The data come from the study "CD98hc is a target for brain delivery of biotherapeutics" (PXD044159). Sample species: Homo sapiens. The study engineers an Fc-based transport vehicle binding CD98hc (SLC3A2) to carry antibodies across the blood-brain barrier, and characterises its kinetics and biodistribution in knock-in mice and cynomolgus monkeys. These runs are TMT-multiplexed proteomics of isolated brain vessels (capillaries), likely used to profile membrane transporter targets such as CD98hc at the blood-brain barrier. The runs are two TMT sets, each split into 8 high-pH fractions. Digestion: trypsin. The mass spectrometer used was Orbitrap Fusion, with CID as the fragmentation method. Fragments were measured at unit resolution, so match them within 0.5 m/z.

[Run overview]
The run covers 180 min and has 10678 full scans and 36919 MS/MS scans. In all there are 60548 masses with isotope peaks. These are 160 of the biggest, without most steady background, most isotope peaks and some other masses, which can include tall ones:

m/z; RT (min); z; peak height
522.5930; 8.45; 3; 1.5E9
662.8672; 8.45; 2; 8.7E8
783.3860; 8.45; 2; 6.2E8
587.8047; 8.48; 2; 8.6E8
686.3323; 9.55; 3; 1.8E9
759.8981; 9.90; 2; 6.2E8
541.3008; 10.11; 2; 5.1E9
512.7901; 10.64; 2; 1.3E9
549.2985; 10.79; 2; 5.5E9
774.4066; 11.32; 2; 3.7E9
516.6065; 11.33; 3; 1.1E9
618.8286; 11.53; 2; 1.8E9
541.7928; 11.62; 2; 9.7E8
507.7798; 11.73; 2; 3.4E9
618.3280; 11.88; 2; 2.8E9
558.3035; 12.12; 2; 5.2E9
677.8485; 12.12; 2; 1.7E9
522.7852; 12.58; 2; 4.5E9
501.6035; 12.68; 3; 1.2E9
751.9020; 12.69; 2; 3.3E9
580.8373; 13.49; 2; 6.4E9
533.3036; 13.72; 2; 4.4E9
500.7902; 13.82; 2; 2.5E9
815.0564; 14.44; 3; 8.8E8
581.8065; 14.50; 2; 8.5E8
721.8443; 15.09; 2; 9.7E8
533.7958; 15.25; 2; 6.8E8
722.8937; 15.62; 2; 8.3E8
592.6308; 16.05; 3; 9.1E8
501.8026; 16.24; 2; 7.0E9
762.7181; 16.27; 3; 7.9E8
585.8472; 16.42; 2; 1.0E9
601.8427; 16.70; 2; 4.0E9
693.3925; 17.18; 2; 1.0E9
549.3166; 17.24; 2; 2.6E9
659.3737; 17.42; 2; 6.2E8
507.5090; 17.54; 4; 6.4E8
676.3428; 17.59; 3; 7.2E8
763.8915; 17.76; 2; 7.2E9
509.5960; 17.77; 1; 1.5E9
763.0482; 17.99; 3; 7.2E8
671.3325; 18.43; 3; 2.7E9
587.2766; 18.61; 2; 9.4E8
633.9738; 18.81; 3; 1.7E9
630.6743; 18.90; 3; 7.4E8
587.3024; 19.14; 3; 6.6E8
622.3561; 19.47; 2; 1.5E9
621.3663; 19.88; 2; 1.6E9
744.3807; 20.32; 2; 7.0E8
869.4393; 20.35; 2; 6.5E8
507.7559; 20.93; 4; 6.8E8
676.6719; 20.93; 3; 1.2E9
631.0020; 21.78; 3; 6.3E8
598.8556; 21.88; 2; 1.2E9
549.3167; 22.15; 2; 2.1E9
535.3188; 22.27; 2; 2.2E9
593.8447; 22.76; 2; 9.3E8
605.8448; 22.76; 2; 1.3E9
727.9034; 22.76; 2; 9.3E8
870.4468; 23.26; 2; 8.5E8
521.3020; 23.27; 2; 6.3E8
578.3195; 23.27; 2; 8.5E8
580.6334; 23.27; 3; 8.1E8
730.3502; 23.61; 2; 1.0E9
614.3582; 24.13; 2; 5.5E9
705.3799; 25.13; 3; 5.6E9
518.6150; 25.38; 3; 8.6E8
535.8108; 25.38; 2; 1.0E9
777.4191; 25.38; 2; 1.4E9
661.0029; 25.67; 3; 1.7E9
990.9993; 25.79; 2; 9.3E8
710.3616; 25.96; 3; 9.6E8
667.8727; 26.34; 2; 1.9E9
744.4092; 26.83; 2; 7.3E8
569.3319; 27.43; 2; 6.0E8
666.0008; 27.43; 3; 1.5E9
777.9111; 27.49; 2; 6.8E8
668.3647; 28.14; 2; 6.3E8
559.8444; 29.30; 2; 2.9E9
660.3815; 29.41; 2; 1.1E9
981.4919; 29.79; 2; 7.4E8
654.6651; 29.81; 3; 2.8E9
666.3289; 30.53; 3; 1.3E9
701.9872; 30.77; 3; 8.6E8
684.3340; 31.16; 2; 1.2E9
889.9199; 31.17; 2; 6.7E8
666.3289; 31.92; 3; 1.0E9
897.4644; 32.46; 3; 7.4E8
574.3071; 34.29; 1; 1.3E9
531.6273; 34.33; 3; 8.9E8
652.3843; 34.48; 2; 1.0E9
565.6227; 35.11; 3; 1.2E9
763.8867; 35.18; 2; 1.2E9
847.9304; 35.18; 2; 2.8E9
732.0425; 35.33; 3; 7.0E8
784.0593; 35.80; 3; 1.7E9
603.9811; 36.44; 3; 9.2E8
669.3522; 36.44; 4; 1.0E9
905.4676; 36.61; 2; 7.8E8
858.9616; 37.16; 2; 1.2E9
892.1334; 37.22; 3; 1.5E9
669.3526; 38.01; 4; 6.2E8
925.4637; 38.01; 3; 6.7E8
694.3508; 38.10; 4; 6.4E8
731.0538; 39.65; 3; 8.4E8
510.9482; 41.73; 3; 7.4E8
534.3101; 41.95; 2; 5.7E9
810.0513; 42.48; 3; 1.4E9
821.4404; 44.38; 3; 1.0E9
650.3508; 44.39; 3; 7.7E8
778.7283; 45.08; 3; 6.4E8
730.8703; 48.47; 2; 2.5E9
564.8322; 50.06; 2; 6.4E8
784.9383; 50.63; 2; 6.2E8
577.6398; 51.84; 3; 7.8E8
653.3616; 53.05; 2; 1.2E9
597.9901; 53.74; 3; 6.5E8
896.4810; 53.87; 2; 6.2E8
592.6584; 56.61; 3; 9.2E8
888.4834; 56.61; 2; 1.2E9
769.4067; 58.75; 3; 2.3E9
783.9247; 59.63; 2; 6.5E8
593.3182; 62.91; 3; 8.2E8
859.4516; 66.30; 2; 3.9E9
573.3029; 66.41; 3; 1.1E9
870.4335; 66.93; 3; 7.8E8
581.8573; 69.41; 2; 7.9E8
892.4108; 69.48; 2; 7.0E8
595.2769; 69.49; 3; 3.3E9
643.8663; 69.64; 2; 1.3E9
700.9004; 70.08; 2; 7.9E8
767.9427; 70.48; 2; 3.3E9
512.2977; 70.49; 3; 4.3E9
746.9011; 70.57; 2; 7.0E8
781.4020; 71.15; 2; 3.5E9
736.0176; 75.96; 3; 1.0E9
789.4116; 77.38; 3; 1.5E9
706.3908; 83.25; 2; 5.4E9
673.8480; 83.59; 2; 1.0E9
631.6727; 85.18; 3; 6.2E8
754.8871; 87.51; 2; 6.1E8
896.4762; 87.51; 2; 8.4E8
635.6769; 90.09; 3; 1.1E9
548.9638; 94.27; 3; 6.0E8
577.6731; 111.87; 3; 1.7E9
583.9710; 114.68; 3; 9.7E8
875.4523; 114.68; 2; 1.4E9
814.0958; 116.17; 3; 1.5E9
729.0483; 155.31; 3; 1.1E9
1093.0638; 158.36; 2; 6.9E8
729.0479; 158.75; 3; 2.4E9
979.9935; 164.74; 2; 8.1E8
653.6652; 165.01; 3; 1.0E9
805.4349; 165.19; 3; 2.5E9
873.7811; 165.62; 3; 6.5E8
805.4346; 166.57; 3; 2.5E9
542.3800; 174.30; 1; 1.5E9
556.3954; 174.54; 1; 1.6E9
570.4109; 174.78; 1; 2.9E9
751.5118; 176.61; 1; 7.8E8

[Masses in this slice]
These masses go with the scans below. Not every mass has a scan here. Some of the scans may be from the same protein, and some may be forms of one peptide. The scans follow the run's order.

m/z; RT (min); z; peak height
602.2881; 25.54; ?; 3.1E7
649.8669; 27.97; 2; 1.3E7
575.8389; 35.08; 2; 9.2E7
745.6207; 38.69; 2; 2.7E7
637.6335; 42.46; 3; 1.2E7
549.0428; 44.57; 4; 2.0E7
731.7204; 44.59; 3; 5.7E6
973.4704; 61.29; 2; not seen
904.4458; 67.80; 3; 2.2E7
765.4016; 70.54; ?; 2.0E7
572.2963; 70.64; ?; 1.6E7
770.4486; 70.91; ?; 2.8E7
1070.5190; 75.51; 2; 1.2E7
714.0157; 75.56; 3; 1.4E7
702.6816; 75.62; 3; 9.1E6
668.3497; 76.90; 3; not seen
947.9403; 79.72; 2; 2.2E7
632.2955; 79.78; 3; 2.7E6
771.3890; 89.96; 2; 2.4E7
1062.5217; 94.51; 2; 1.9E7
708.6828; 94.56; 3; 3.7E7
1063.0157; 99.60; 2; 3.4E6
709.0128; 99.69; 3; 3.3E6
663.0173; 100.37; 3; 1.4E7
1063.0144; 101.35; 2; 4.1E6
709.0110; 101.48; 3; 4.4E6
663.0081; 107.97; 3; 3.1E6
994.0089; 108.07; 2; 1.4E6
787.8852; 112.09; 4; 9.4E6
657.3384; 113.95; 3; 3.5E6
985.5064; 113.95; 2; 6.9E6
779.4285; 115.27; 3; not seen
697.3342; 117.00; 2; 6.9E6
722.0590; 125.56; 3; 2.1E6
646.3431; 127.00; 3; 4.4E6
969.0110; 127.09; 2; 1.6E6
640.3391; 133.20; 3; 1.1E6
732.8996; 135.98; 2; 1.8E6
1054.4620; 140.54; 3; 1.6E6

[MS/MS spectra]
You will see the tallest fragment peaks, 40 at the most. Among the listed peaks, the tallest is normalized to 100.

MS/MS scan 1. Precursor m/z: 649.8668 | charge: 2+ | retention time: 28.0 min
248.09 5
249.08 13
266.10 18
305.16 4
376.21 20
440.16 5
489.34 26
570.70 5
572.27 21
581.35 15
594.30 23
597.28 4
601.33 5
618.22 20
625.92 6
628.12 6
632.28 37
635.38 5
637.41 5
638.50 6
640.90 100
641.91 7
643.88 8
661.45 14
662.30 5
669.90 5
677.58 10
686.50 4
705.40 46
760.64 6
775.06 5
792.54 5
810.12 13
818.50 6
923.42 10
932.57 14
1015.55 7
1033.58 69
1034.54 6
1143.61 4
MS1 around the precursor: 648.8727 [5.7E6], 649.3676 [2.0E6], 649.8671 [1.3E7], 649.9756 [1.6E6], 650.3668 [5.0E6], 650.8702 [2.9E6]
Top candidate: HQTNISELK(+229.16)
Estimated probability: 0.99
From: Band 4.1-like protein 3 (EPB41L3, Q9Y2J2)
What each peak is: 248.09 (b2-H2O+); 249.08 (b2-NH3+); 266.10 (b2+); 376.21 (y1+); 489.34 (y2+); 572.27 (y8-H2O++); 581.35 (y8++); 594.30 (b5+); 601.33 (y3-NH3+); 618.22 (y3+); 640.90 (precursor-H2O++); 705.40 (y4+); 818.50 (y5+); 923.42 (b8+); 932.57 (y6+); 1015.55 (y7-H2O+); 1033.58 (y7+); 1034.54 (y7+ isotope); 1143.61 (y8-H2O+)

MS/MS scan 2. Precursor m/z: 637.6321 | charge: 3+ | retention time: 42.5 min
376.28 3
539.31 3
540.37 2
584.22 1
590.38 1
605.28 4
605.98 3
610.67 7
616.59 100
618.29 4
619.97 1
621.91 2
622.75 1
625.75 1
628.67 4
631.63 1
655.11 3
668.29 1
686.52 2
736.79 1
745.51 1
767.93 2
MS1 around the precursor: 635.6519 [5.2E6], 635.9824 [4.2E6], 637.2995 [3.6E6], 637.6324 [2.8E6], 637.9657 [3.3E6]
Top candidate: NNEPVM(+15.99)YTYDEYK(+229.16)
Estimated probability: 0.30
Lower-ranked matches: NNEP(+15.99)VMYTYDEYK(+229.16) 0.15; other 0.55
The doubt is over which residue is modified.
From: Collagen alpha-1(VIII) chain (COL8A1, P27658), if the peptide is right
What each peak is, assuming the first: 376.28 (y1+); 539.31 (y2+); 605.98 (y7++)

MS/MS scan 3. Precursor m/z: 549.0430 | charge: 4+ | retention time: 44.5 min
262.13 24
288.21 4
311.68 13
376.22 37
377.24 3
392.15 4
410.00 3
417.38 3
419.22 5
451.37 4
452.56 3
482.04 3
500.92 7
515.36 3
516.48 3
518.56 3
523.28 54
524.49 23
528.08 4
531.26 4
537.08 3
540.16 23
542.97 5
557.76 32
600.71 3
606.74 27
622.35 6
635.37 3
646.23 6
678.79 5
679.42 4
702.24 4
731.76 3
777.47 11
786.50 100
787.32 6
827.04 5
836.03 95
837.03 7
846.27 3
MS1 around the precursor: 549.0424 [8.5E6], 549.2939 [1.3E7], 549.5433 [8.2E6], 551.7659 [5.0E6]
Top candidate: EGHPVTSEPSRPEPAVFK(+229.16)
Estimated probability: 0.90
From: Thiosulfate sulfurtransferase (TST, Q16762)
What each peak is: 262.13 (y2++); 376.22 (y1+); 377.24 (y1+ isotope); 523.28 (y2+); 557.76 (b16+++); 606.74 (b17+++); 622.35 (y3+); 702.24 (b13++); 777.47 (b15-H2O++); 786.50 (b15++); 836.03 (b16++)

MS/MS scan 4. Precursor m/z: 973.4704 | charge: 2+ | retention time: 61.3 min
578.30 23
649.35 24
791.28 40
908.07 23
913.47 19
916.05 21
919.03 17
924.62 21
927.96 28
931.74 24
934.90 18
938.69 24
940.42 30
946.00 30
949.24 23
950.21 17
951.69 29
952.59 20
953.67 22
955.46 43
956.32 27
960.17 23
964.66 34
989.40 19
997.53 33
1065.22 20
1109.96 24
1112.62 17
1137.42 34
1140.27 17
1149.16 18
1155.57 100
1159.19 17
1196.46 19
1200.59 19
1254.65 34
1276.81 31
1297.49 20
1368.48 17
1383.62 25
Top candidate: DSMSAAEVGTGQYATTK(+229.16)
Estimated probability: 0.99
From: a variant or close relative of Band 4.1-like protein 3 (EPB41L3, Q9Y2J2)
What each peak is: 578.30 (y3+); 649.35 (y4+); 791.28 (b8+); 916.05 (y16++); 940.42 (y6+); 949.24 (b10+); 950.21 (b10+ isotope); 964.66 (precursor-H2O++); 997.53 (y7+); 1155.57 (y9+); 1254.65 (y10+); 1297.49 (b13+); 1368.48 (b14+); 1383.62 (y11+)

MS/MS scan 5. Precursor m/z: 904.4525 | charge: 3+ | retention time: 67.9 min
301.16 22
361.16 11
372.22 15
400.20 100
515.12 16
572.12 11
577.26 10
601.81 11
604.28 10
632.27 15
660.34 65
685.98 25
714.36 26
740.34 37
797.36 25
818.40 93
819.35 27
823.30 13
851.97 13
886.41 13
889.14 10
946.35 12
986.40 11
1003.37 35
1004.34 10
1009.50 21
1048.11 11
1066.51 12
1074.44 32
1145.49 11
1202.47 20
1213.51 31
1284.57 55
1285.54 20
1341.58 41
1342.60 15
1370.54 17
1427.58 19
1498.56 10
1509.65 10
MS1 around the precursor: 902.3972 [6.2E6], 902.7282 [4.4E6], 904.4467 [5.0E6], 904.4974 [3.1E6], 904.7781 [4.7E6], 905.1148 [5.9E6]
Top candidate: K(+229.16)EYLERHVPGASFFDIEEC(+57.02)R
Estimated probability: 0.45
Lower-ranked matches: other 0.55
From: Thiosulfate sulfurtransferase (TST, Q16762), if the peptide is right
What each peak is: 632.27 (b3-H2O+); 714.36 (y12++); 823.30 (y14-H2O++); 946.35 (b14++); 1003.37 (b15++); 1202.47 (y9+); 1284.57 (b8+); 1285.54 (b8+ isotope); 1427.58 (y12+); 1509.65 (b11+ or y13-NH3+)

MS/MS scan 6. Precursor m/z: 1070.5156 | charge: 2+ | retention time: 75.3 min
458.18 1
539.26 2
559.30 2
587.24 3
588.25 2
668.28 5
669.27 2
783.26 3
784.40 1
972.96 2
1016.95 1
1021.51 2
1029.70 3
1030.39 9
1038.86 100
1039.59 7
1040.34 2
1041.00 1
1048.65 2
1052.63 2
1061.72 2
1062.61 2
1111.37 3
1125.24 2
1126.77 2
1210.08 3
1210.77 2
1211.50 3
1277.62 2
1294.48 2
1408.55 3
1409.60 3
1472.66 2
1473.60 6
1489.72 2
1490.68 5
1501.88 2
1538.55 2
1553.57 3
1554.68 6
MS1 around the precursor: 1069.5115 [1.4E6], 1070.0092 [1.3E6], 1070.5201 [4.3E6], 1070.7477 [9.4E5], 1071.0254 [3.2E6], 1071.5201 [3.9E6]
Top candidate: (+229.16)-NNEPVM(+15.99)YTYDEYK(+229.16)
Estimated probability: 0.90
From: Collagen alpha-1(VIII) chain (COL8A1, P27658)
What each peak is: 539.26 (y2+); 587.24 (b3+); 668.28 (y3+); 669.27 (y3+ isotope); 1030.39 (y6-NH3+); 1472.66 (b10+); 1553.57 (y10+)

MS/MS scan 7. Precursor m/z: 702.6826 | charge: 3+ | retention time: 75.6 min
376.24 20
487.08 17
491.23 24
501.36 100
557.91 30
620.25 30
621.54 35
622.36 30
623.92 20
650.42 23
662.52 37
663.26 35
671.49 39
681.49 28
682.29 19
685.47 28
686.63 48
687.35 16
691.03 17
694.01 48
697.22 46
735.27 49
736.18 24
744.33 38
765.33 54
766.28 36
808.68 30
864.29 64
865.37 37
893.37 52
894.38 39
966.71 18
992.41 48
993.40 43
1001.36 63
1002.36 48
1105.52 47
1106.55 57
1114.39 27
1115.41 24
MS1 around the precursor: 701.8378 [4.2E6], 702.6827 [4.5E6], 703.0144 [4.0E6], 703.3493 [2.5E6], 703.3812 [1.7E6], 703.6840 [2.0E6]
Top candidate: (+229.16)-LSGYDQVLHEDETTNR
Estimated probability: 0.99
From: Guanine nucleotide-binding protein G(o) subunit alpha (GNAO1, P09471)
What each peak is: 491.23 (y4+); 501.36 (y8++); 557.91 (y9++); 620.25 (y5+); 650.42 (b4+); 671.49 (y11++); 686.63 (b10++); 735.27 (y6+); 736.18 (y6+ isotope); 744.33 (b11++); 765.33 (b5+); 808.68 (b12++); 864.29 (y7+); 865.37 (y7+ isotope); 893.37 (b6+); 966.71 (b15++); 992.41 (b7+); 1001.36 (y8+); 1002.36 (y8+ isotope); 1105.52 (b8+); 1114.39 (y9+); 1115.41 (y9+ isotope)

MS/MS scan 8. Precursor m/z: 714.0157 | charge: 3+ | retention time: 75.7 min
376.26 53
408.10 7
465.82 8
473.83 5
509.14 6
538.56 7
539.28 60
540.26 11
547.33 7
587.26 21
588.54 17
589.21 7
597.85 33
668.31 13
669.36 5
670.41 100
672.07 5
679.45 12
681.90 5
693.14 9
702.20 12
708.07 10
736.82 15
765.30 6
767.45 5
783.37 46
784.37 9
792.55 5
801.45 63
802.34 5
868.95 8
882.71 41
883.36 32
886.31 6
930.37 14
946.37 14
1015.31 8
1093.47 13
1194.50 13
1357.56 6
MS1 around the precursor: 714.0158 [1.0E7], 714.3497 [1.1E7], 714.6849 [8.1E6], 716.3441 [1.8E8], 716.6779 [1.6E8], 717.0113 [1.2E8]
Same neutral mass as scan 6, at another charge and at about the same time. Recurring here: scan 6's b3+, y2+ and y3+.
Top candidate: (+229.16)-NNEPVM(+15.99)YTYDEYK(+229.16)
Estimated probability: 0.99
From: Collagen alpha-1(VIII) chain (COL8A1, P27658)
What each peak is: 376.26 (y1+); 465.82 (b6++); 473.83 (y5++); 539.28 (y2+); 540.26 (y2+ isotope); 547.33 (b7++); 587.26 (b3+); 597.85 (b8++); 668.31 (y3+); 669.36 (y3+ isotope); 670.41 (b9-H2O++ or y8-H2O++); 679.45 (y8++ or b9++); 708.07 (precursor-H2O+++); 736.82 (b10++); 783.37 (y4+ or b5+); 801.45 (b11++); 882.71 (b12++); 930.37 (b6+); 946.37 (y5+); 1093.47 (b7+); 1194.50 (b8+)

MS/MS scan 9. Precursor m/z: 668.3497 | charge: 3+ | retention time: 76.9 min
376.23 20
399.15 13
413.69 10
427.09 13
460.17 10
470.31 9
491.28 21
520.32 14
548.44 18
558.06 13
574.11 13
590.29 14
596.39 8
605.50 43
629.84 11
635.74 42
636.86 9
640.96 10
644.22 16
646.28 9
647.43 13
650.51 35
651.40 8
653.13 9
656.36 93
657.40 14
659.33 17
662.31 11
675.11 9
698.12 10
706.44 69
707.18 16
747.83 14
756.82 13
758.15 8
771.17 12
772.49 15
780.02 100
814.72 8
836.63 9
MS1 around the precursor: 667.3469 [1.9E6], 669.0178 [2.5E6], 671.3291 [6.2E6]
Top candidate: ESDIM(+15.99)TTNGVIHVVDK(+229.16)
Estimated probability: 0.99
From: Periostin (POSTN, Q15063)
What each peak is: 376.23 (y1+); 427.09 (b4-H2O+); 491.28 (y2+); 548.44 (y8++); 574.11 (b5-H2O+); 590.29 (y3+); 605.50 (y9++); 656.36 (y10++); 706.44 (y11++); 756.82 (b14++); 780.02 (y12++); 836.63 (y13++)

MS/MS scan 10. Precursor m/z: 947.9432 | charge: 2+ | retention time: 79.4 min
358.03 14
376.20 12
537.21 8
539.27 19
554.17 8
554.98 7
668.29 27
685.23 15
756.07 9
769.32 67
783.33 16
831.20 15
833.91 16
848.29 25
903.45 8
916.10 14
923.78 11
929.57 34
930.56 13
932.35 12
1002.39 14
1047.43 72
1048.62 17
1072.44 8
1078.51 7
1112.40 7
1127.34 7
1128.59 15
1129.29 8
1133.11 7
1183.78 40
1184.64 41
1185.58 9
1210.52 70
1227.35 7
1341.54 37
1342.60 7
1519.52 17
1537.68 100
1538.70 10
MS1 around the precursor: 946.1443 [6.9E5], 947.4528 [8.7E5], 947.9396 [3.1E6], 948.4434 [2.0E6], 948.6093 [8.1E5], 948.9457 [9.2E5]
Relative to scan 6, the neutral mass is about 245.14 Da lighter. The peaks in common include scan 6's y2+ and y3+. Moved by the same mass: that scan's b10+ to 1227.35.
Top candidate: NNEPVMYTYDEYK(+229.16)
Estimated probability: 0.99
From: Collagen alpha-1(VIII) chain (COL8A1, P27658)
What each peak is: 358.03 (b3+); 376.20 (y1+); 537.21 (b5-NH3+); 539.27 (y2+); 554.17 (b5+); 668.29 (y3+); 685.23 (b6+); 769.32 (y10++); 783.33 (y4+); 831.20 (b7-NH3+); 833.91 (y11++); 848.29 (b7+); 932.35 (b8-NH3+); 1047.43 (y6+); 1048.62 (y6+ isotope); 1112.40 (b9+); 1210.52 (y7+); 1227.35 (b10+); 1341.54 (y8+); 1342.60 (y8+ isotope); 1519.52 (b12+); 1537.68 (y10+); 1538.70 (y10+ isotope)

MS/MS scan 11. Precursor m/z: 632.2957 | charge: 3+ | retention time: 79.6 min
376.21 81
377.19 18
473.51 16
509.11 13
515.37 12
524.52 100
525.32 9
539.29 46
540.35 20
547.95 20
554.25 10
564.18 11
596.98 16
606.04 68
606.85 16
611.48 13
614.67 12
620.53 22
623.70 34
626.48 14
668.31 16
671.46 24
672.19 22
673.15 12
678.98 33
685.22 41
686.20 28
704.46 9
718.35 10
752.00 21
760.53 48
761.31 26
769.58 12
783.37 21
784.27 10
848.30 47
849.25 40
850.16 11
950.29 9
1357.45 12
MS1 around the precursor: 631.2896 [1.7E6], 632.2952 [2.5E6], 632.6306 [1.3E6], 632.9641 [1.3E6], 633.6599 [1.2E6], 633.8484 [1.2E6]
Same neutral mass as scan 10, at another charge and at about the same time. Shared peaks include that scan's b5+, b6+, b7+, y1+, y2+, y3+, y4+ and y10++.
Top candidate: NNEPVMYTYDEYK(+229.16)
Estimated probability: 0.99
From: Collagen alpha-1(VIII) chain (COL8A1, P27658)
What each peak is: 376.21 (y1+); 377.19 (y1+ isotope); 515.37 (y6-H2O++); 524.52 (y6++); 539.29 (y2+); 540.35 (y2+ isotope); 547.95 (b9-H2O++); 554.25 (b5+); 596.98 (y7-H2O++); 606.04 (y7++); 614.67 (b10++); 626.48 (precursor-H2O+++); 668.31 (y3+); 671.46 (y8++); 678.98 (b11++); 685.22 (b6+); 760.53 (b12++); 769.58 (y10++); 783.37 (y4+); 784.27 (y4+ isotope); 848.30 (b7+)

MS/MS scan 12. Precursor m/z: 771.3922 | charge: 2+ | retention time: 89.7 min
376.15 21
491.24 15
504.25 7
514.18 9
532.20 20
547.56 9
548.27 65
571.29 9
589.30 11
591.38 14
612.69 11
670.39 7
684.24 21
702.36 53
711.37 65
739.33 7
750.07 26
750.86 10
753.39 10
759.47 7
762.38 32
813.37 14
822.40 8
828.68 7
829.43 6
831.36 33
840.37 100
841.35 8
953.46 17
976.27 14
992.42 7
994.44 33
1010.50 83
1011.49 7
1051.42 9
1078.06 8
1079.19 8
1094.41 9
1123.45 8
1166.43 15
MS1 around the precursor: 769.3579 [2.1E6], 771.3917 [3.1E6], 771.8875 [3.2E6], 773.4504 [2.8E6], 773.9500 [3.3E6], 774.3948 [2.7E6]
Top candidate: AMDTLGIEYGDK(+229.16)
Estimated probability: 0.99
From: Guanine nucleotide-binding protein G(o) subunit alpha (GNAO1, P09471)
What each peak is: 376.15 (y1+); 491.24 (y2+); 504.25 (a5+); 514.18 (b5-H2O+); 532.20 (b5+); 548.27 (y3+); 571.29 (b6-H2O+); 589.30 (b6+); 670.39 (y10++); 684.24 (b7-H2O+); 702.36 (b7+); 711.37 (y4+); 762.38 (precursor-H2O++); 813.37 (b8-H2O+); 822.40 (y5-H2O+); 831.36 (b8+); 840.37 (y5+); 841.35 (y5+ isotope); 953.46 (y6+); 992.42 (y7-H2O+); 994.44 (b9+); 1010.50 (y7+); 1011.49 (y7+ isotope); 1051.42 (b10+); 1123.45 (y8+); 1166.43 (b11+)

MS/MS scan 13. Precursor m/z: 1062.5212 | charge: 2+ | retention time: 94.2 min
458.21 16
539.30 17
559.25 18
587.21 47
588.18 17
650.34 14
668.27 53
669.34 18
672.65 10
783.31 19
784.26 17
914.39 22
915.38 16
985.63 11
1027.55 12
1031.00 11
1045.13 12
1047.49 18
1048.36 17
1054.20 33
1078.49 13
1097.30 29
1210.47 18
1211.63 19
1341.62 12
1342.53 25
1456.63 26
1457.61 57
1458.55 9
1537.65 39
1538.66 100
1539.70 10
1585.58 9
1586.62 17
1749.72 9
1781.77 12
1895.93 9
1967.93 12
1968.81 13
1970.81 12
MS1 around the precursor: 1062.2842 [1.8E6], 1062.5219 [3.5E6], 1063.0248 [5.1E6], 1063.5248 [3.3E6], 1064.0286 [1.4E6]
Compared with scan 10, this peptide measures about 229.16 Da heavier. Shared peaks include that scan's y2+, y3+, y6+, y7+ and y10+. Shifted by that mass: scan 10's b3+ to 587.21, b6+ to 914.39, b10+ to 1456.63.
Top candidate: (+229.16)-NNEPVMYTYDEYK(+229.16)
Estimated probability: 0.99
From: Collagen alpha-1(VIII) chain (COL8A1, P27658)
What each peak is: 458.21 (b2+); 539.30 (y2+); 559.25 (a3+); 587.21 (b3+); 588.18 (b3+ isotope); 650.34 (y3-H2O+); 668.27 (y3+); 669.34 (y3+ isotope); 783.31 (y4+ or b5+); 914.39 (b6+); 915.38 (b6+ isotope); 1047.49 (y6+); 1210.47 (y7+); 1341.62 (y8+ or b9+); 1456.63 (b10+); 1537.65 (y10+); 1585.58 (b11+)

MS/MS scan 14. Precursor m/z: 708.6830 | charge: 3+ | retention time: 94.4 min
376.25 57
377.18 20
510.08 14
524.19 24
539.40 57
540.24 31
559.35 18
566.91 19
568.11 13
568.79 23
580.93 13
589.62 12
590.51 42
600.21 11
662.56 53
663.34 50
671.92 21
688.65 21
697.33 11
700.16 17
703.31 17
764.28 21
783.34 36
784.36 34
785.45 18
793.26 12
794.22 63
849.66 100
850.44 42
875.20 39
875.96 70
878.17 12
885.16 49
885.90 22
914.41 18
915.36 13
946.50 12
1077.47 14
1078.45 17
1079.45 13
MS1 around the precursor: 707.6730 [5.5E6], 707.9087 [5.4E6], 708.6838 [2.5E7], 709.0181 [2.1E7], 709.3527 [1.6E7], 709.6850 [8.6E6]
Compared with scan 10, the neutral mass is about 229.16 Da heavier. Shared peaks include scan 10's y1+. Shifted by that mass: scan 10's b6+ to 914.41, b7+ to 1077.47.
Top candidate: (+229.16)-NNEPVMYTYDEYK(+229.16)
Estimated probability: 0.99
From: Collagen alpha-1(VIII) chain (COL8A1, P27658)
What each peak is: 376.25 (y1+); 377.18 (y1+ isotope); 524.19 (y6++); 539.40 (b7++ or y2+); 559.35 (a3+); 580.93 (b8-H2O++); 589.62 (b8++); 662.56 (b9-H2O++ or y8-H2O++); 783.34 (y4+ or b5+); 793.26 (b11++); 875.20 (b12++); 914.41 (b6+); 915.36 (b6+ isotope); 946.50 (y5+); 1077.47 (b7+)

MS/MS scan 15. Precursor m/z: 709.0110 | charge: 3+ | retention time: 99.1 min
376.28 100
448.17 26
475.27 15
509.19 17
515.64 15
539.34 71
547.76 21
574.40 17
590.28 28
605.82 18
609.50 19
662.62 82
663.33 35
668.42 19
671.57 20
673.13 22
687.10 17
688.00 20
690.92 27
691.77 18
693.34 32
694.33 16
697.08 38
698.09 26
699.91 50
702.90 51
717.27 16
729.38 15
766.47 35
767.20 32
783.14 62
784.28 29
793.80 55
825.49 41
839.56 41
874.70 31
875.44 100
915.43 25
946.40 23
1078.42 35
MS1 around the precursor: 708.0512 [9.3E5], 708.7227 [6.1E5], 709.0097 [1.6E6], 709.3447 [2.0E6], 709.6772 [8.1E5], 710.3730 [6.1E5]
Compared with scan 14, this peptide measures about 0.98 Da heavier. Shared peaks include scan 14's b12++, y1+ and y5+.
Top candidate: (+229.16)-N(+0.98)NEPVMYTYDEYK(+229.16)
Estimated probability: 0.60
Lower-ranked matches: (+229.16)-NN(+0.98)EPVMYTYDEYK(+229.16) 0.35
The doubt is over which residue is modified.
From: Collagen alpha-1(VIII) chain (COL8A1, P27658)
What each peak is, assuming the first: 376.28 (y1+); 539.34 (y2+); 590.28 (b8++); 605.82 (y7++); 668.42 (y3+); 671.57 (y8++ or b9++); 702.90 (precursor-H2O+++); 729.38 (b10++); 783.14 (y4+); 793.80 (b11++); 875.44 (b12++); 915.43 (b6+); 946.40 (y5+); 1078.42 (b7+)

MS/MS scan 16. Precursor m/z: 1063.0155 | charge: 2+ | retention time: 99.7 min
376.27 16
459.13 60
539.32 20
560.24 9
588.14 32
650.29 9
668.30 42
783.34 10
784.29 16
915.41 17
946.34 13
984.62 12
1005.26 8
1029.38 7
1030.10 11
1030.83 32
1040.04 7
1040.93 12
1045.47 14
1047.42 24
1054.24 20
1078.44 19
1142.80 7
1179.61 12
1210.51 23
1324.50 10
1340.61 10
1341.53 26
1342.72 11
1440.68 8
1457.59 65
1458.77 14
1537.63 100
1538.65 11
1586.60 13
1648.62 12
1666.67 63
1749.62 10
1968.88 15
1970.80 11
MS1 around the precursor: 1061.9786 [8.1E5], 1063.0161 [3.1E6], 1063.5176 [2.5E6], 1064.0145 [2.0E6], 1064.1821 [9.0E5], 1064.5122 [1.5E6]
Relative to scan 13, this peptide measures about 0.99 Da heavier. The peaks in common include scan 13's y2+, y3+, y6+, y7+ and y10+.
Top candidate: (+229.16)-NN(+0.98)EPVMYTYDEYK(+229.16)
Estimated probability: 0.70
Lower-ranked matches: (+229.16)-N(+0.98)NEPVMYTYDEYK(+229.16) 0.25
The doubt is over which residue is modified.
From: Collagen alpha-1(VIII) chain (COL8A1, P27658)
What each peak is, assuming the first: 376.27 (y1+); 459.13 (b2+); 539.32 (y2+); 560.24 (a3+); 588.14 (b3+); 650.29 (y3-H2O+); 668.30 (y3+); 783.34 (y4+); 784.29 (b5+); 915.41 (b6+); 946.34 (y5+); 1029.38 (y6-H2O+); 1047.42 (y6+); 1054.24 (precursor-H2O++); 1078.44 (b7+); 1179.61 (b8+); 1210.51 (y7+); 1324.50 (b9-H2O+ or y8-NH3+); 1341.53 (y8+); 1342.72 (y8+ isotope); 1440.68 (y9+); 1457.59 (b10+); 1458.77 (b10+ isotope); 1537.63 (y10+); 1538.65 (y10+ isotope); 1586.60 (b11+); 1648.62 (y11-H2O+); 1666.67 (y11+); 1749.62 (b12+)

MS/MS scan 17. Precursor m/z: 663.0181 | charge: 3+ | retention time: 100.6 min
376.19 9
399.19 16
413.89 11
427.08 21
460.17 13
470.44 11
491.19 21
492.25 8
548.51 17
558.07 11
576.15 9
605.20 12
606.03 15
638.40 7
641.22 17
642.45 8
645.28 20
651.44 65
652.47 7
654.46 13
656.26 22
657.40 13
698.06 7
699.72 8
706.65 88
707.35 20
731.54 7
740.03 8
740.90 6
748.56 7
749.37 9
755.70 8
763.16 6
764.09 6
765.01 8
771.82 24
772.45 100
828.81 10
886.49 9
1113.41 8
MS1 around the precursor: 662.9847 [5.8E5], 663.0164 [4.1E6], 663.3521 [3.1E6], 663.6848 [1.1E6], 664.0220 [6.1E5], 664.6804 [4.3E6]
Against scan 9, the neutral mass is about 15.99 Da lighter. The peaks in common include scan 9's y1+, y2+, y8++, y9++, y10++ and y11++. Moved by the same mass, divided by the ion's charge: scan 9's y12++ to 771.82, y13++ to 828.81.
Top candidate: ESDIMTTNGVIHVVDK(+229.16)
Estimated probability: 0.99
From: Periostin (POSTN, Q15063)
What each peak is: 376.19 (y1+); 413.89 (y5++); 427.08 (b4-H2O+); 470.44 (y6++); 491.19 (y2+); 492.25 (y2+ isotope); 548.51 (y8++); 558.07 (b5-H2O+); 576.15 (b5+); 605.20 (y9++); 656.26 (y10++); 699.72 (b13++); 706.65 (y11++); 740.03 (b14-H2O++); 749.37 (b14++); 771.82 (y12++); 828.81 (y13++)

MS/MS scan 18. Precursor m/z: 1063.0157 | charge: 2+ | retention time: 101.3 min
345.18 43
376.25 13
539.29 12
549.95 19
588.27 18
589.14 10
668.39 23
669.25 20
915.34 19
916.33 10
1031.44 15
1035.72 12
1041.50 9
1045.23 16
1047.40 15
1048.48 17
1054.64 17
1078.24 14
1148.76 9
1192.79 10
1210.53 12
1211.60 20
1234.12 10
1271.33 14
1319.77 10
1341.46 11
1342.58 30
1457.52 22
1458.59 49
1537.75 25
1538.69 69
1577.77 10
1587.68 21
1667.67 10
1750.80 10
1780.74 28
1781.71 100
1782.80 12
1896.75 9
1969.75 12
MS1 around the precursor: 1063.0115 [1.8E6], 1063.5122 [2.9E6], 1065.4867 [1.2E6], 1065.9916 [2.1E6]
Against scan 13, this peptide measures about 0.99 Da heavier. Recurring here: scan 13's y2+, y3+, y6+, y7+ and y10+.
Top candidate: (+229.16)-N(+0.98)NEPVMYTYDEYK(+229.16)
Estimated probability: 0.90
Lower-ranked matches: (+229.16)-NN(+0.98)EPVMYTYDEYK(+229.16) 0.05
The doubt is over which residue is modified.
From: Collagen alpha-1(VIII) chain (COL8A1, P27658)
What each peak is, assuming the first: 345.18 (b1+); 376.25 (y1+); 539.29 (y2+); 588.27 (b3+); 668.39 (y3+); 915.34 (b6+); 916.33 (b6+ isotope); 1047.40 (y6+); 1210.53 (y7+); 1341.46 (y8+); 1342.58 (b9+); 1457.52 (b10+); 1537.75 (y10+); 1780.74 (y12+)

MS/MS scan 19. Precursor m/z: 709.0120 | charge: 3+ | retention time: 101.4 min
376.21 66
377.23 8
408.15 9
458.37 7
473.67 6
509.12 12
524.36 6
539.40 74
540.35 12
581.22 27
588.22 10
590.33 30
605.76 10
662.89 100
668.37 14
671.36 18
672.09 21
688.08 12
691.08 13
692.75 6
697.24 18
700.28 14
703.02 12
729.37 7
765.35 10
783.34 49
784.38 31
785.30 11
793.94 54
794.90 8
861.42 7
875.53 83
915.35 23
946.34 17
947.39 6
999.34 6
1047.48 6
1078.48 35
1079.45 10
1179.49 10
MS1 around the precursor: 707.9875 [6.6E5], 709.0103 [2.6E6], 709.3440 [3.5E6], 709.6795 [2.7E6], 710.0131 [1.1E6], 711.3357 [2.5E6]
The same neutral mass as scan 18, in a different charge state and at about the same time. The peaks in common include scan 18's b3+, b6+, y1+, y2+, y3+ and y6+.
Top candidate: (+229.16)-N(+0.98)NEPVMYTYDEYK(+229.16)
Estimated probability: 0.55
Lower-ranked matches: (+229.16)-NN(+0.98)EPVMYTYDEYK(+229.16) 0.40
The doubt is over which residue is modified.
From: Collagen alpha-1(VIII) chain (COL8A1, P27658)
What each peak is, assuming the first: 376.21 (y1+); 377.23 (y1+ isotope); 458.37 (b6++); 473.67 (y5++); 524.36 (y6++); 539.40 (y2+); 540.35 (y2+ isotope); 581.22 (b8-H2O++); 588.22 (b3+); 590.33 (b8++); 605.76 (y7++); 662.89 (b9-H2O++); 668.37 (y3+); 671.36 (y8++); 672.09 (b9++); 703.02 (precursor-H2O+++); 729.37 (b10++); 765.35 (y4-H2O+); 783.34 (y4+); 793.94 (b11++); 875.53 (b12++); 915.35 (b6+); 946.34 (y5+); 947.39 (y5+ isotope); 1047.48 (y6+); 1078.48 (b7+); 1079.45 (b7+ isotope); 1179.49 (b8+)

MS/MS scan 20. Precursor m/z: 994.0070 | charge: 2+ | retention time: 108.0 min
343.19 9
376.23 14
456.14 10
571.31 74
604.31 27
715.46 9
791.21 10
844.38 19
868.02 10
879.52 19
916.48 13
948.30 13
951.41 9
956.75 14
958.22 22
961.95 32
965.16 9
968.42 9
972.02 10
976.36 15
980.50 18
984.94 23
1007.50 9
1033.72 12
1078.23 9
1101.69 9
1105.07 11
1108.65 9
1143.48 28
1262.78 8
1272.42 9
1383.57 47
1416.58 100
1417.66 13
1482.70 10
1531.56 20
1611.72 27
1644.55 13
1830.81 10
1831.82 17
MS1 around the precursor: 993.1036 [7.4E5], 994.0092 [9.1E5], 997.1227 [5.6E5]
Top candidate: (+229.16)-LLDGSEYTC(+57.02)DVEK(+229.16)
Estimated probability: 0.99
From: Band 4.1-like protein 3 (EPB41L3, Q9Y2J2)
What each peak is: 343.19 (b1+); 376.23 (y1+); 456.14 (b2+); 571.31 (b3+); 604.31 (y3+); 715.46 (b5+); 844.38 (b6+); 879.52 (y5+); 980.50 (y6+); 984.94 (precursor-H2O++); 1007.50 (b7+); 1108.65 (b8+); 1143.48 (y7+); 1272.42 (y8+); 1383.57 (b10+); 1416.58 (y10+); 1417.66 (y10+ isotope); 1482.70 (b11+); 1531.56 (y11+); 1611.72 (b12+)

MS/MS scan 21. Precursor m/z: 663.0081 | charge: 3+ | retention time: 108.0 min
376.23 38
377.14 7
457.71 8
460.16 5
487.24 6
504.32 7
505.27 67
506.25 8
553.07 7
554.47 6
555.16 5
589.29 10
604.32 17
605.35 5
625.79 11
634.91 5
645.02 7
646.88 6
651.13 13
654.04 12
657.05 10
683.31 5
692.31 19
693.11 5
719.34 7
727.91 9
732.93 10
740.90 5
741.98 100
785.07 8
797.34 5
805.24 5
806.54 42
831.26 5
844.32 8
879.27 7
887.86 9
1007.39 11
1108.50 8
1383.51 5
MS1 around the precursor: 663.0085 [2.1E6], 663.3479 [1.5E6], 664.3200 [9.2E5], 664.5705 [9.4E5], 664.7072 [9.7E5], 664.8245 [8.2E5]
The same neutral mass as scan 20, in a different charge state and at about the same time. The peaks in common include scan 20's b6+, b7+, b8+, b10+, y1+, y3+ and y5+.
Top candidate: (+229.16)-LLDGSEYTC(+57.02)DVEK(+229.16)
Estimated probability: 0.99
From: Band 4.1-like protein 3 (EPB41L3, Q9Y2J2)
What each peak is: 376.23 (y1+); 377.14 (y1+ isotope); 487.24 (y2-H2O+); 504.32 (b7++); 505.27 (y2+); 506.25 (y2+ isotope); 604.32 (y3+); 605.35 (y3+ isotope); 625.79 (b9-H2O++); 634.91 (b9++); 657.05 (precursor-H2O+++); 683.31 (b10-H2O++); 692.31 (b10++); 719.34 (y4+); 732.93 (b11-H2O++); 741.98 (b11++); 797.34 (b12-H2O++); 806.54 (b12++); 844.32 (b6+); 879.27 (y5+); 1007.39 (b7+); 1108.50 (b8+); 1383.51 (b10+)

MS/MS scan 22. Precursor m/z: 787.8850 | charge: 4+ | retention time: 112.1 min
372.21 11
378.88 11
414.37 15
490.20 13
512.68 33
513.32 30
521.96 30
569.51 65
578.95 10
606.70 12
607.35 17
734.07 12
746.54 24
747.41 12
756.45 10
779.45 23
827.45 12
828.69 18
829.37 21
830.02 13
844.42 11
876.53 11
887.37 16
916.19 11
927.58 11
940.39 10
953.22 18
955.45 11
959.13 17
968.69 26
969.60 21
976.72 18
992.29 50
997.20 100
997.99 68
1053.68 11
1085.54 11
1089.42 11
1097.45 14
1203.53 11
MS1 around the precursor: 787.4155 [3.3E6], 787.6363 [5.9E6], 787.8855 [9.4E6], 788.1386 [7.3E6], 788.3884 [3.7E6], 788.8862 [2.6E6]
Top candidate: (+229.16)-VVAQEAQSLGGQC(+57.02)VPVVC(+57.02)DSSQESEVR with an M+1 precursor
Estimated probability: 0.40
Lower-ranked matches: (+229.16)-VVAQEAQSLGGQ(+0.98)C(+57.02)VPVVC(+57.02)DSSQESEVR 0.25; (+229.16)-VVAQEAQ(+0.98)SLGGQC(+57.02)VPVVC(+57.02)DSSQESEVR 0.05; (+229.16)-VVAQEAQSLGGQC(+57.02)VPVVC(+57.02)DSSQ(+0.98)ESEVR 0.05; other 0.25
From: Dehydrogenase/reductase SDR family member 1 (DHRS1, Q96LJ7), if the peptide is right
What each peak is, assuming the first: 490.20 (y4+); 521.96 (b8++); 746.54 (y13++); 756.45 (b5+); 779.45 (b13++); 827.45 (b6+); 829.37 (b14++); 940.39 (y16++); 955.45 (b7+); 968.69 (y17++); 976.72 (b17++); 997.20 (y18++); 1053.68 (y19++); 1097.45 (y20++)

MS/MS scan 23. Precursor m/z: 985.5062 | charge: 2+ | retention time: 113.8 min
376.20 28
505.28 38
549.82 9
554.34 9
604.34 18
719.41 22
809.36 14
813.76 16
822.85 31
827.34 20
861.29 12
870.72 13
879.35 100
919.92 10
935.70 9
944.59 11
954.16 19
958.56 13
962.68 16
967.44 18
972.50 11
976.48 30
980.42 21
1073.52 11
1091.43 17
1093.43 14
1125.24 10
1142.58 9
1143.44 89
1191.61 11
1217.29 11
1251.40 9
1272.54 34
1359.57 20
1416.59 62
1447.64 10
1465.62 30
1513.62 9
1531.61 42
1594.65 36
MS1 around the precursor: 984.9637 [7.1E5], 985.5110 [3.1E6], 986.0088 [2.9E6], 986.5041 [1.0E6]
Compared with scan 20, the neutral mass is about 17.00 Da lighter. Shared peaks include that scan's y1+, y3+, y5+, y6+, y7+, y8+, y10+ and y11+. Moved by the same mass: scan 20's b3+ to 554.34 (b5+ here), b6+ to 827.34 (b8+ here), b8+ to 1091.43 (b10+ here), b11+ to 1465.62 (b13+ here), b12+ to 1594.65 (b14+ here).
Top candidate: VILLDGSEYTC(+57.02)DVEK(+229.16)
Estimated probability: 0.99
From: Band 4.1-like protein 3 (EPB41L3, Q9Y2J2)
What each peak is: 376.20 (y1+); 505.28 (y2+); 554.34 (b5+); 604.34 (y3+); 719.41 (y4+); 809.36 (b8-H2O+); 822.85 (y12++); 827.34 (b8+); 861.29 (y5-H2O+); 879.35 (y5+); 972.50 (b9-H2O+); 976.48 (precursor-H2O++); 980.42 (y6+); 1073.52 (b10-H2O+); 1091.43 (b10+); 1143.44 (y7+); 1251.40 (b11+); 1272.54 (y8+); 1359.57 (y9+); 1416.59 (y10+); 1447.64 (b13-H2O+); 1465.62 (b13+); 1513.62 (y11-H2O+); 1531.61 (y11+); 1594.65 (b14+)

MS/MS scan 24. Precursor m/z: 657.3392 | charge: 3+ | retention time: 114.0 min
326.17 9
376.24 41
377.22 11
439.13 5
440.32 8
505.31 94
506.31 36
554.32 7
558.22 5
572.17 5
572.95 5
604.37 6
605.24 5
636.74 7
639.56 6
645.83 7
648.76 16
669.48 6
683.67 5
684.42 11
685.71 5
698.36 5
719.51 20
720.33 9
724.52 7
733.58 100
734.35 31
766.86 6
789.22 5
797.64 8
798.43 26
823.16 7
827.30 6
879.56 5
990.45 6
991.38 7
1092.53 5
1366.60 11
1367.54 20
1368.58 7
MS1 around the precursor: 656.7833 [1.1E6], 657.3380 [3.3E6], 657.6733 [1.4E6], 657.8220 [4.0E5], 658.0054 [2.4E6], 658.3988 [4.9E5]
The same neutral mass as scan 23, in a different charge state and at about the same time. The peaks in common include that scan's b5+, b8+, y1+, y2+, y3+ and y4+.
Top candidate: VILLDGSEYTC(+57.02)DVEK(+229.16)
Estimated probability: 0.99
From: Band 4.1-like protein 3 (EPB41L3, Q9Y2J2)
What each peak is: 326.17 (b3+); 376.24 (y1+); 377.22 (y1+ isotope); 440.32 (y5++); 505.31 (y2+); 506.31 (y2+ isotope); 554.32 (b5+); 572.17 (y7++); 604.37 (y3+); 636.74 (y8++); 698.36 (b7+); 719.51 (y4+); 720.33 (y4+ isotope); 724.52 (b13-H2O++); 733.58 (b13++); 827.30 (b8+); 990.45 (b9+); 1366.60 (b12+)

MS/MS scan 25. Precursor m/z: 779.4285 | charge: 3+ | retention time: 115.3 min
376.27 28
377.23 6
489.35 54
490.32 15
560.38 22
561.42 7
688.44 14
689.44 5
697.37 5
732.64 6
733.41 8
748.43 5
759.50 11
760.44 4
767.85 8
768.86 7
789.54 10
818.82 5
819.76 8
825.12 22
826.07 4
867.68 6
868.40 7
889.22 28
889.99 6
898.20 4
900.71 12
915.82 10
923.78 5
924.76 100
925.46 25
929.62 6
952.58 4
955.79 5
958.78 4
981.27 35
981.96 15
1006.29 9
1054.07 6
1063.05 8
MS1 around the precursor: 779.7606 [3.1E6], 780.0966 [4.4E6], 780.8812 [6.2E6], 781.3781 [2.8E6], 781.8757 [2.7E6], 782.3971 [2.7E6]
Top candidate: IVITGDADIDHDQALAQAIK(+229.16)
Estimated probability: 0.99
From: Band 4.1-like protein 3 (EPB41L3, Q9Y2J2)
What each peak is: 376.27 (y1+); 377.23 (y1+ isotope); 489.35 (y2+); 490.32 (y2+ isotope); 560.38 (y3+); 561.42 (y3+ isotope); 688.44 (y4+); 689.44 (y4+ isotope); 697.37 (b13++); 759.50 (y5+); 760.44 (y5+ isotope); 789.54 (b15++); 825.12 (b16++ or y13-H2O++); 889.22 (b17++); 924.76 (b18++); 981.27 (b19++); 1006.29 (y17++); 1063.05 (y18++)

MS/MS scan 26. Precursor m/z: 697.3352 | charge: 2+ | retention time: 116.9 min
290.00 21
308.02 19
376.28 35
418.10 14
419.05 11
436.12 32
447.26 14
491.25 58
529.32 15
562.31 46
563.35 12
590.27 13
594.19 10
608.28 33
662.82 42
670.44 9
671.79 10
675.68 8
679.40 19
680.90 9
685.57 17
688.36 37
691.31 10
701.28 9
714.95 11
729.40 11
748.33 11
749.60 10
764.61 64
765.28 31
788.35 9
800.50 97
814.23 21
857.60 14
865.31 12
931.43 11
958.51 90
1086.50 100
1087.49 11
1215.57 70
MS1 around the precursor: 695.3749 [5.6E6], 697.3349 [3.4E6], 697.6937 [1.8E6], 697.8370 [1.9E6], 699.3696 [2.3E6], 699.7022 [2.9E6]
Top candidate: (+229.16)-LWGDSGIQEC(+57.02)
Estimated probability: 0.99
From: Guanine nucleotide-binding protein G(o) subunit alpha (GNAO1, P09471)
What each peak is: 290.00 (y2-H2O+); 308.02 (y2+); 418.10 (y3-H2O+); 436.12 (y3+); 529.32 (b2+); 688.36 (precursor-H2O++); 701.28 (b4+); 788.35 (b5+); 865.31 (y8+); 958.51 (b7+); 1086.50 (b8+); 1087.49 (b8+ isotope); 1215.57 (b9+)

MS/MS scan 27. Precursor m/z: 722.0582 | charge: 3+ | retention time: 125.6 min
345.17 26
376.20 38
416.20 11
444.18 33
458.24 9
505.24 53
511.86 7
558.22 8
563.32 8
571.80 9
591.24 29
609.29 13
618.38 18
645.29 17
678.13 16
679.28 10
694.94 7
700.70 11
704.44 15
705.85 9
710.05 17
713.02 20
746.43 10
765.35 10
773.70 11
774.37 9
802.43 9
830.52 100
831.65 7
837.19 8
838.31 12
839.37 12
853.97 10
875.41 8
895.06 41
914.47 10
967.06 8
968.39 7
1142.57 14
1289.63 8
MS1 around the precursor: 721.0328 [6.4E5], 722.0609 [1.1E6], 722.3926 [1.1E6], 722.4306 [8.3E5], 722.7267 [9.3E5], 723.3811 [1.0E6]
Top candidate: (+229.16)-LTNENLDLM(+15.99)EQLEK(+229.16)
Estimated probability: 0.99
From: Unconventional myosin-Va (MYO5A, Q9Y4I1)
What each peak is: 376.20 (y1+); 416.20 (a2+); 444.18 (b2+); 505.24 (y2+); 511.86 (y6++); 558.22 (b3+); 571.80 (b8++); 618.38 (y3+); 645.29 (b9++); 710.05 (b10++); 746.43 (y4+); 765.35 (b11-H2O++ or b11-NH3++); 773.70 (b11++); 830.52 (b12++); 875.41 (y5+); 895.06 (b13++); 914.47 (b6+); 1142.57 (b8+); 1289.63 (b9+)

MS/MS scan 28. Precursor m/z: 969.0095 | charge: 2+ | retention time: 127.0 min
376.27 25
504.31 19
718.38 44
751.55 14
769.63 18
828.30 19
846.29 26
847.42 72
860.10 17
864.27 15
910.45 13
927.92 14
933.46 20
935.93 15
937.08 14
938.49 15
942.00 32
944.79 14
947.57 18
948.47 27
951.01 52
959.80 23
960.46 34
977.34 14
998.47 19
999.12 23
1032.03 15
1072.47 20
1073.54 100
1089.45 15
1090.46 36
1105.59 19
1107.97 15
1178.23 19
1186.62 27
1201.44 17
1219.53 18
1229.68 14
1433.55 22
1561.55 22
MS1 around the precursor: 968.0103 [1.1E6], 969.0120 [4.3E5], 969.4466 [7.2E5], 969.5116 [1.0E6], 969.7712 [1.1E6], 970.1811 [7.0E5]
Top candidate: NTMTDSTILLEDVQK(+229.16)
Estimated probability: 0.99
From: Unconventional myosin-Va (MYO5A, Q9Y4I1)
What each peak is: 376.27 (y1+); 504.31 (y2+); 718.38 (y4+); 846.29 (b8-H2O+); 847.42 (y5+); 864.27 (b8+); 959.80 (precursor-H2O++); 977.34 (b9+); 1072.47 (b10-H2O+); 1073.54 (y7+); 1090.46 (b10+); 1186.62 (y8+); 1201.44 (b11-H2O+); 1219.53 (b11+); 1433.55 (b13+); 1561.55 (b14+)

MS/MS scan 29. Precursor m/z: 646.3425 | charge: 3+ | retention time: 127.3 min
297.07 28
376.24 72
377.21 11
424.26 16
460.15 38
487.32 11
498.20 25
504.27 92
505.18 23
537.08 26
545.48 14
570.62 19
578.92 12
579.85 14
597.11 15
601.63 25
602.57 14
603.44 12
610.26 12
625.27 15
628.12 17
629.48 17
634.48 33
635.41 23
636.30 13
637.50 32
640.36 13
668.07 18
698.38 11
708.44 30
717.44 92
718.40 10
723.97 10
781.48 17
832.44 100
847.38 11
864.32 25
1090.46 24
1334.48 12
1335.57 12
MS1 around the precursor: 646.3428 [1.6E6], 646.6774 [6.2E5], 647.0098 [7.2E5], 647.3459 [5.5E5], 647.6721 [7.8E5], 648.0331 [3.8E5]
The same neutral mass as scan 28, in a different charge state and at about the same time. Shared peaks include that scan's b8+, b10+, y1+, y2+ and y5+.
Top candidate: NTMTDSTILLEDVQK(+229.16)
Estimated probability: 0.90
From: Unconventional myosin-Va (MYO5A, Q9Y4I1)
What each peak is: 376.24 (y1+); 377.21 (y1+ isotope); 487.32 (y2-NH3+); 504.27 (y2+); 505.18 (y2+ isotope); 610.26 (b11++); 640.36 (precursor-H2O+++); 668.07 (b12++); 708.44 (b13-H2O++); 717.44 (b13++); 781.48 (b14++); 847.38 (y5+); 864.32 (b8+); 1090.46 (b10+); 1334.48 (b12+); 1335.57 (b12+ isotope)

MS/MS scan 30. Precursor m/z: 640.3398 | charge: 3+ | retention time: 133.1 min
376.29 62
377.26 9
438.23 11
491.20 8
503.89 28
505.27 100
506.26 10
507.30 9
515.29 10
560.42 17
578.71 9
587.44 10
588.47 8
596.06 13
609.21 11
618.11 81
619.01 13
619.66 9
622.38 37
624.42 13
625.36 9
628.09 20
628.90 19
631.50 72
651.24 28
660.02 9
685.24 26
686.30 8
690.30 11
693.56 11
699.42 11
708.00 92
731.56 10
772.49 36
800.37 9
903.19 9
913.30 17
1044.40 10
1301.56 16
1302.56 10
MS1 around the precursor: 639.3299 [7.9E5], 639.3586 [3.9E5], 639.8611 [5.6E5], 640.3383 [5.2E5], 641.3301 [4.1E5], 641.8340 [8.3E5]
Against scan 27, the neutral mass is about 245.16 Da lighter. Recurring here: scan 27's y1+ and y2+. Moved by the same mass, divided by the ion's charge: that scan's b9+ to 1044.40, b10++ to 587.44, b11++ to 651.24, b12++ to 708.00, b13++ to 772.49.
Top candidate: LTNENLDLMEQLEK(+229.16)
Estimated probability: 0.99
From: Unconventional myosin-Va (MYO5A, Q9Y4I1)
What each peak is: 376.29 (y1+); 377.26 (y1+ isotope); 438.23 (y5++); 503.89 (y6++); 505.27 (y2+); 506.26 (y2+ isotope); 560.42 (y7++); 587.44 (b10++); 618.11 (y8++ or y3+); 651.24 (b11++); 685.24 (b6+); 686.30 (b6+ isotope); 708.00 (b12++); 731.56 (y10++); 772.49 (b13++); 800.37 (b7+); 913.30 (b8+); 1044.40 (b9+); 1301.56 (b11+); 1302.56 (b11+ isotope)

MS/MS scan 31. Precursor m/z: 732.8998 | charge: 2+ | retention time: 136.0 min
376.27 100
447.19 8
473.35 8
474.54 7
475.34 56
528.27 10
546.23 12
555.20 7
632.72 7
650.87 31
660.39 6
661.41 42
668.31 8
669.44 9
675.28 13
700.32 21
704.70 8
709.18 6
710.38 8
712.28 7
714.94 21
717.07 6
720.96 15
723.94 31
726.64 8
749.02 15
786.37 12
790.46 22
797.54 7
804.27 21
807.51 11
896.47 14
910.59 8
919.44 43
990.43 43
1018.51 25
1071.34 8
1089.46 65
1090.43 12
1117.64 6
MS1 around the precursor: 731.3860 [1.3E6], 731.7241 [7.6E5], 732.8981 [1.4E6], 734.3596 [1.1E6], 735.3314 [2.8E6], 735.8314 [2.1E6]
Top candidate: EAFVVEEWVK(+229.16)
Estimated probability: 0.99
From: Coatomer subunit beta' (COPB2, P35606)
What each peak is: 376.27 (y1+); 447.19 (b4+); 475.34 (y2+); 528.27 (b5-H2O+); 546.23 (b5+); 661.41 (y3+); 668.31 (y9++); 675.28 (b6+); 723.94 (precursor-H2O++); 786.37 (b7-H2O+); 790.46 (y4+); 804.27 (b7+); 919.44 (y5+); 990.43 (b8+); 1018.51 (y6+); 1071.34 (b9-H2O+); 1089.46 (b9+); 1090.43 (b9+ isotope); 1117.64 (y7+)

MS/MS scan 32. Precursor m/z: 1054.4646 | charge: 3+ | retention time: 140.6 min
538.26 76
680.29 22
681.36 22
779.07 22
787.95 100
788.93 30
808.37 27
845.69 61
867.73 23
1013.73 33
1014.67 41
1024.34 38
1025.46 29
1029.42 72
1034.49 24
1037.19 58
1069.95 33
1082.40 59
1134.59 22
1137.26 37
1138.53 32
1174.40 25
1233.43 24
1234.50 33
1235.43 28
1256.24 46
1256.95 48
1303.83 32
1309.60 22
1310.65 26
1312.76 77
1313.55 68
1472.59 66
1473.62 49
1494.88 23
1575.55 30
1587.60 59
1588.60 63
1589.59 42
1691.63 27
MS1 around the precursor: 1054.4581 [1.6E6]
Top candidate: (+229.16)-SYTVQSELGDYDPDEC(+57.02)GSDYISEFR
Estimated probability: 0.90
From: Band 4.1-like protein 3 (EPB41L3, Q9Y2J2)
What each peak is: 538.26 (y4+); 680.29 (b4+); 779.07 (y13-H2O++ or y13-NH3++); 787.95 (y13++); 808.37 (b5+); 845.69 (y14++); 1024.34 (b7+); 1025.46 (b7+ isotope); 1137.26 (b8+); 1174.40 (b19++); 1233.43 (y10+); 1256.24 (b20++); 1309.60 (b10+); 1312.76 (b21++); 1472.59 (b11+); 1473.62 (b11+ isotope); 1587.60 (b12+); 1588.60 (b12+ isotope)

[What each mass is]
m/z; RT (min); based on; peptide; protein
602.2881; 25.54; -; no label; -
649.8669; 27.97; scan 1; HQTNISELK(+229.16); EPB41L3
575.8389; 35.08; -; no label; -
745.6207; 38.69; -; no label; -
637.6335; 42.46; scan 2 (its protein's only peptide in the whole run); NNEPVM(+15.99)YTYDEYK(+229.16) (only a guess); COL8A1, if the peptide is right (rests on one peptide)
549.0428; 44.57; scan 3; EGHPVTSEPSRPEPAVFK(+229.16); TST
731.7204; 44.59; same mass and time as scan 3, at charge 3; EGHPVTSEPSRPEPAVFK(+229.16); TST
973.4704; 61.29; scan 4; DSMSAAEVGTGQYATTK(+229.16); a variant or close relative of EPB41L3
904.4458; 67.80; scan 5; K(+229.16)EYLERHVPGASFFDIEEC(+57.02)R (only a guess); TST, if the peptide is right
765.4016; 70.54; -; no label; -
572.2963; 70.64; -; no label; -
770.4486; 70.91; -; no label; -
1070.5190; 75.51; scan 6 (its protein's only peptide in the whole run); (+229.16)-NNEPVM(+15.99)YTYDEYK(+229.16); COL8A1 (rests on one peptide)
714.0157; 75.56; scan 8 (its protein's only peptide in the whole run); (+229.16)-NNEPVM(+15.99)YTYDEYK(+229.16); COL8A1 (rests on one peptide)
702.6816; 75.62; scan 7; (+229.16)-LSGYDQVLHEDETTNR; GNAO1
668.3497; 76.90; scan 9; ESDIM(+15.99)TTNGVIHVVDK(+229.16); POSTN
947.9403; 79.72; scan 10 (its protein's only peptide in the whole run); NNEPVMYTYDEYK(+229.16); COL8A1 (rests on one peptide)
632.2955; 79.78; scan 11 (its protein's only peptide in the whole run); NNEPVMYTYDEYK(+229.16); COL8A1 (rests on one peptide)
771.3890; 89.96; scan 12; AMDTLGIEYGDK(+229.16); GNAO1
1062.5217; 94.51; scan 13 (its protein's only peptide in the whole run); (+229.16)-NNEPVMYTYDEYK(+229.16); COL8A1 (rests on one peptide)
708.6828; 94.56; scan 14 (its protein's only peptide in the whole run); (+229.16)-NNEPVMYTYDEYK(+229.16); COL8A1 (rests on one peptide)
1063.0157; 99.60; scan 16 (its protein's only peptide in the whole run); (+229.16)-NN(+0.98)EPVMYTYDEYK(+229.16) (site uncertain); COL8A1 (rests on one peptide)
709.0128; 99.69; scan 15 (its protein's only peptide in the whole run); (+229.16)-N(+0.98)NEPVMYTYDEYK(+229.16) (site uncertain); COL8A1 (rests on one peptide)
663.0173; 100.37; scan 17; ESDIMTTNGVIHVVDK(+229.16); POSTN
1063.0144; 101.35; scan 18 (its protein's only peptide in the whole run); (+229.16)-N(+0.98)NEPVMYTYDEYK(+229.16) (site uncertain); COL8A1 (rests on one peptide)
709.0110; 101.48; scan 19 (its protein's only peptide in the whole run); (+229.16)-N(+0.98)NEPVMYTYDEYK(+229.16) (site uncertain); COL8A1 (rests on one peptide)
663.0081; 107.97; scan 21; (+229.16)-LLDGSEYTC(+57.02)DVEK(+229.16); EPB41L3
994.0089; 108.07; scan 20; (+229.16)-LLDGSEYTC(+57.02)DVEK(+229.16); EPB41L3
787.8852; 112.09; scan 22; (+229.16)-VVAQEAQSLGGQC(+57.02)VPVVC(+57.02)DSSQESEVR with an M+1 precursor (only a guess); DHRS1, if the peptide is right
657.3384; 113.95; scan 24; VILLDGSEYTC(+57.02)DVEK(+229.16); EPB41L3
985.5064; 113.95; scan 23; VILLDGSEYTC(+57.02)DVEK(+229.16); EPB41L3
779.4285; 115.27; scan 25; IVITGDADIDHDQALAQAIK(+229.16); EPB41L3
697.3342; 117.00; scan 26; (+229.16)-LWGDSGIQEC(+57.02); GNAO1
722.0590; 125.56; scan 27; (+229.16)-LTNENLDLM(+15.99)EQLEK(+229.16); MYO5A
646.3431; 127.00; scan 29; NTMTDSTILLEDVQK(+229.16); MYO5A
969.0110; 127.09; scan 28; NTMTDSTILLEDVQK(+229.16); MYO5A
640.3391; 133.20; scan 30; LTNENLDLMEQLEK(+229.16); MYO5A
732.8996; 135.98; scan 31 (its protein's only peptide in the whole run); EAFVVEEWVK(+229.16); COPB2 (rests on one peptide)
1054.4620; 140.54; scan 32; (+229.16)-SYTVQSELGDYDPDEC(+57.02)GSDYISEFR; EPB41L3

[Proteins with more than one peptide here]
- Scans 1, 4, 20, 21, 23, 24, 25 and 32: 6 peptides of Band 4.1-like protein 3 (EPB41L3, Q9Y2J2) or of its close relatives.
- Scans 7, 12 and 26: 3 peptides of Guanine nucleotide-binding protein G(o) subunit alpha (GNAO1, P09471). These scans cover residues 87-98, 131-140 and 228-243 of its 354 residues.
- Scans 27, 28, 29 and 30: 2 peptides of Unconventional myosin-Va (MYO5A, Q9Y4I1). These scans cover residues 1287-1301 and 1408-1421 of its 1855 residues.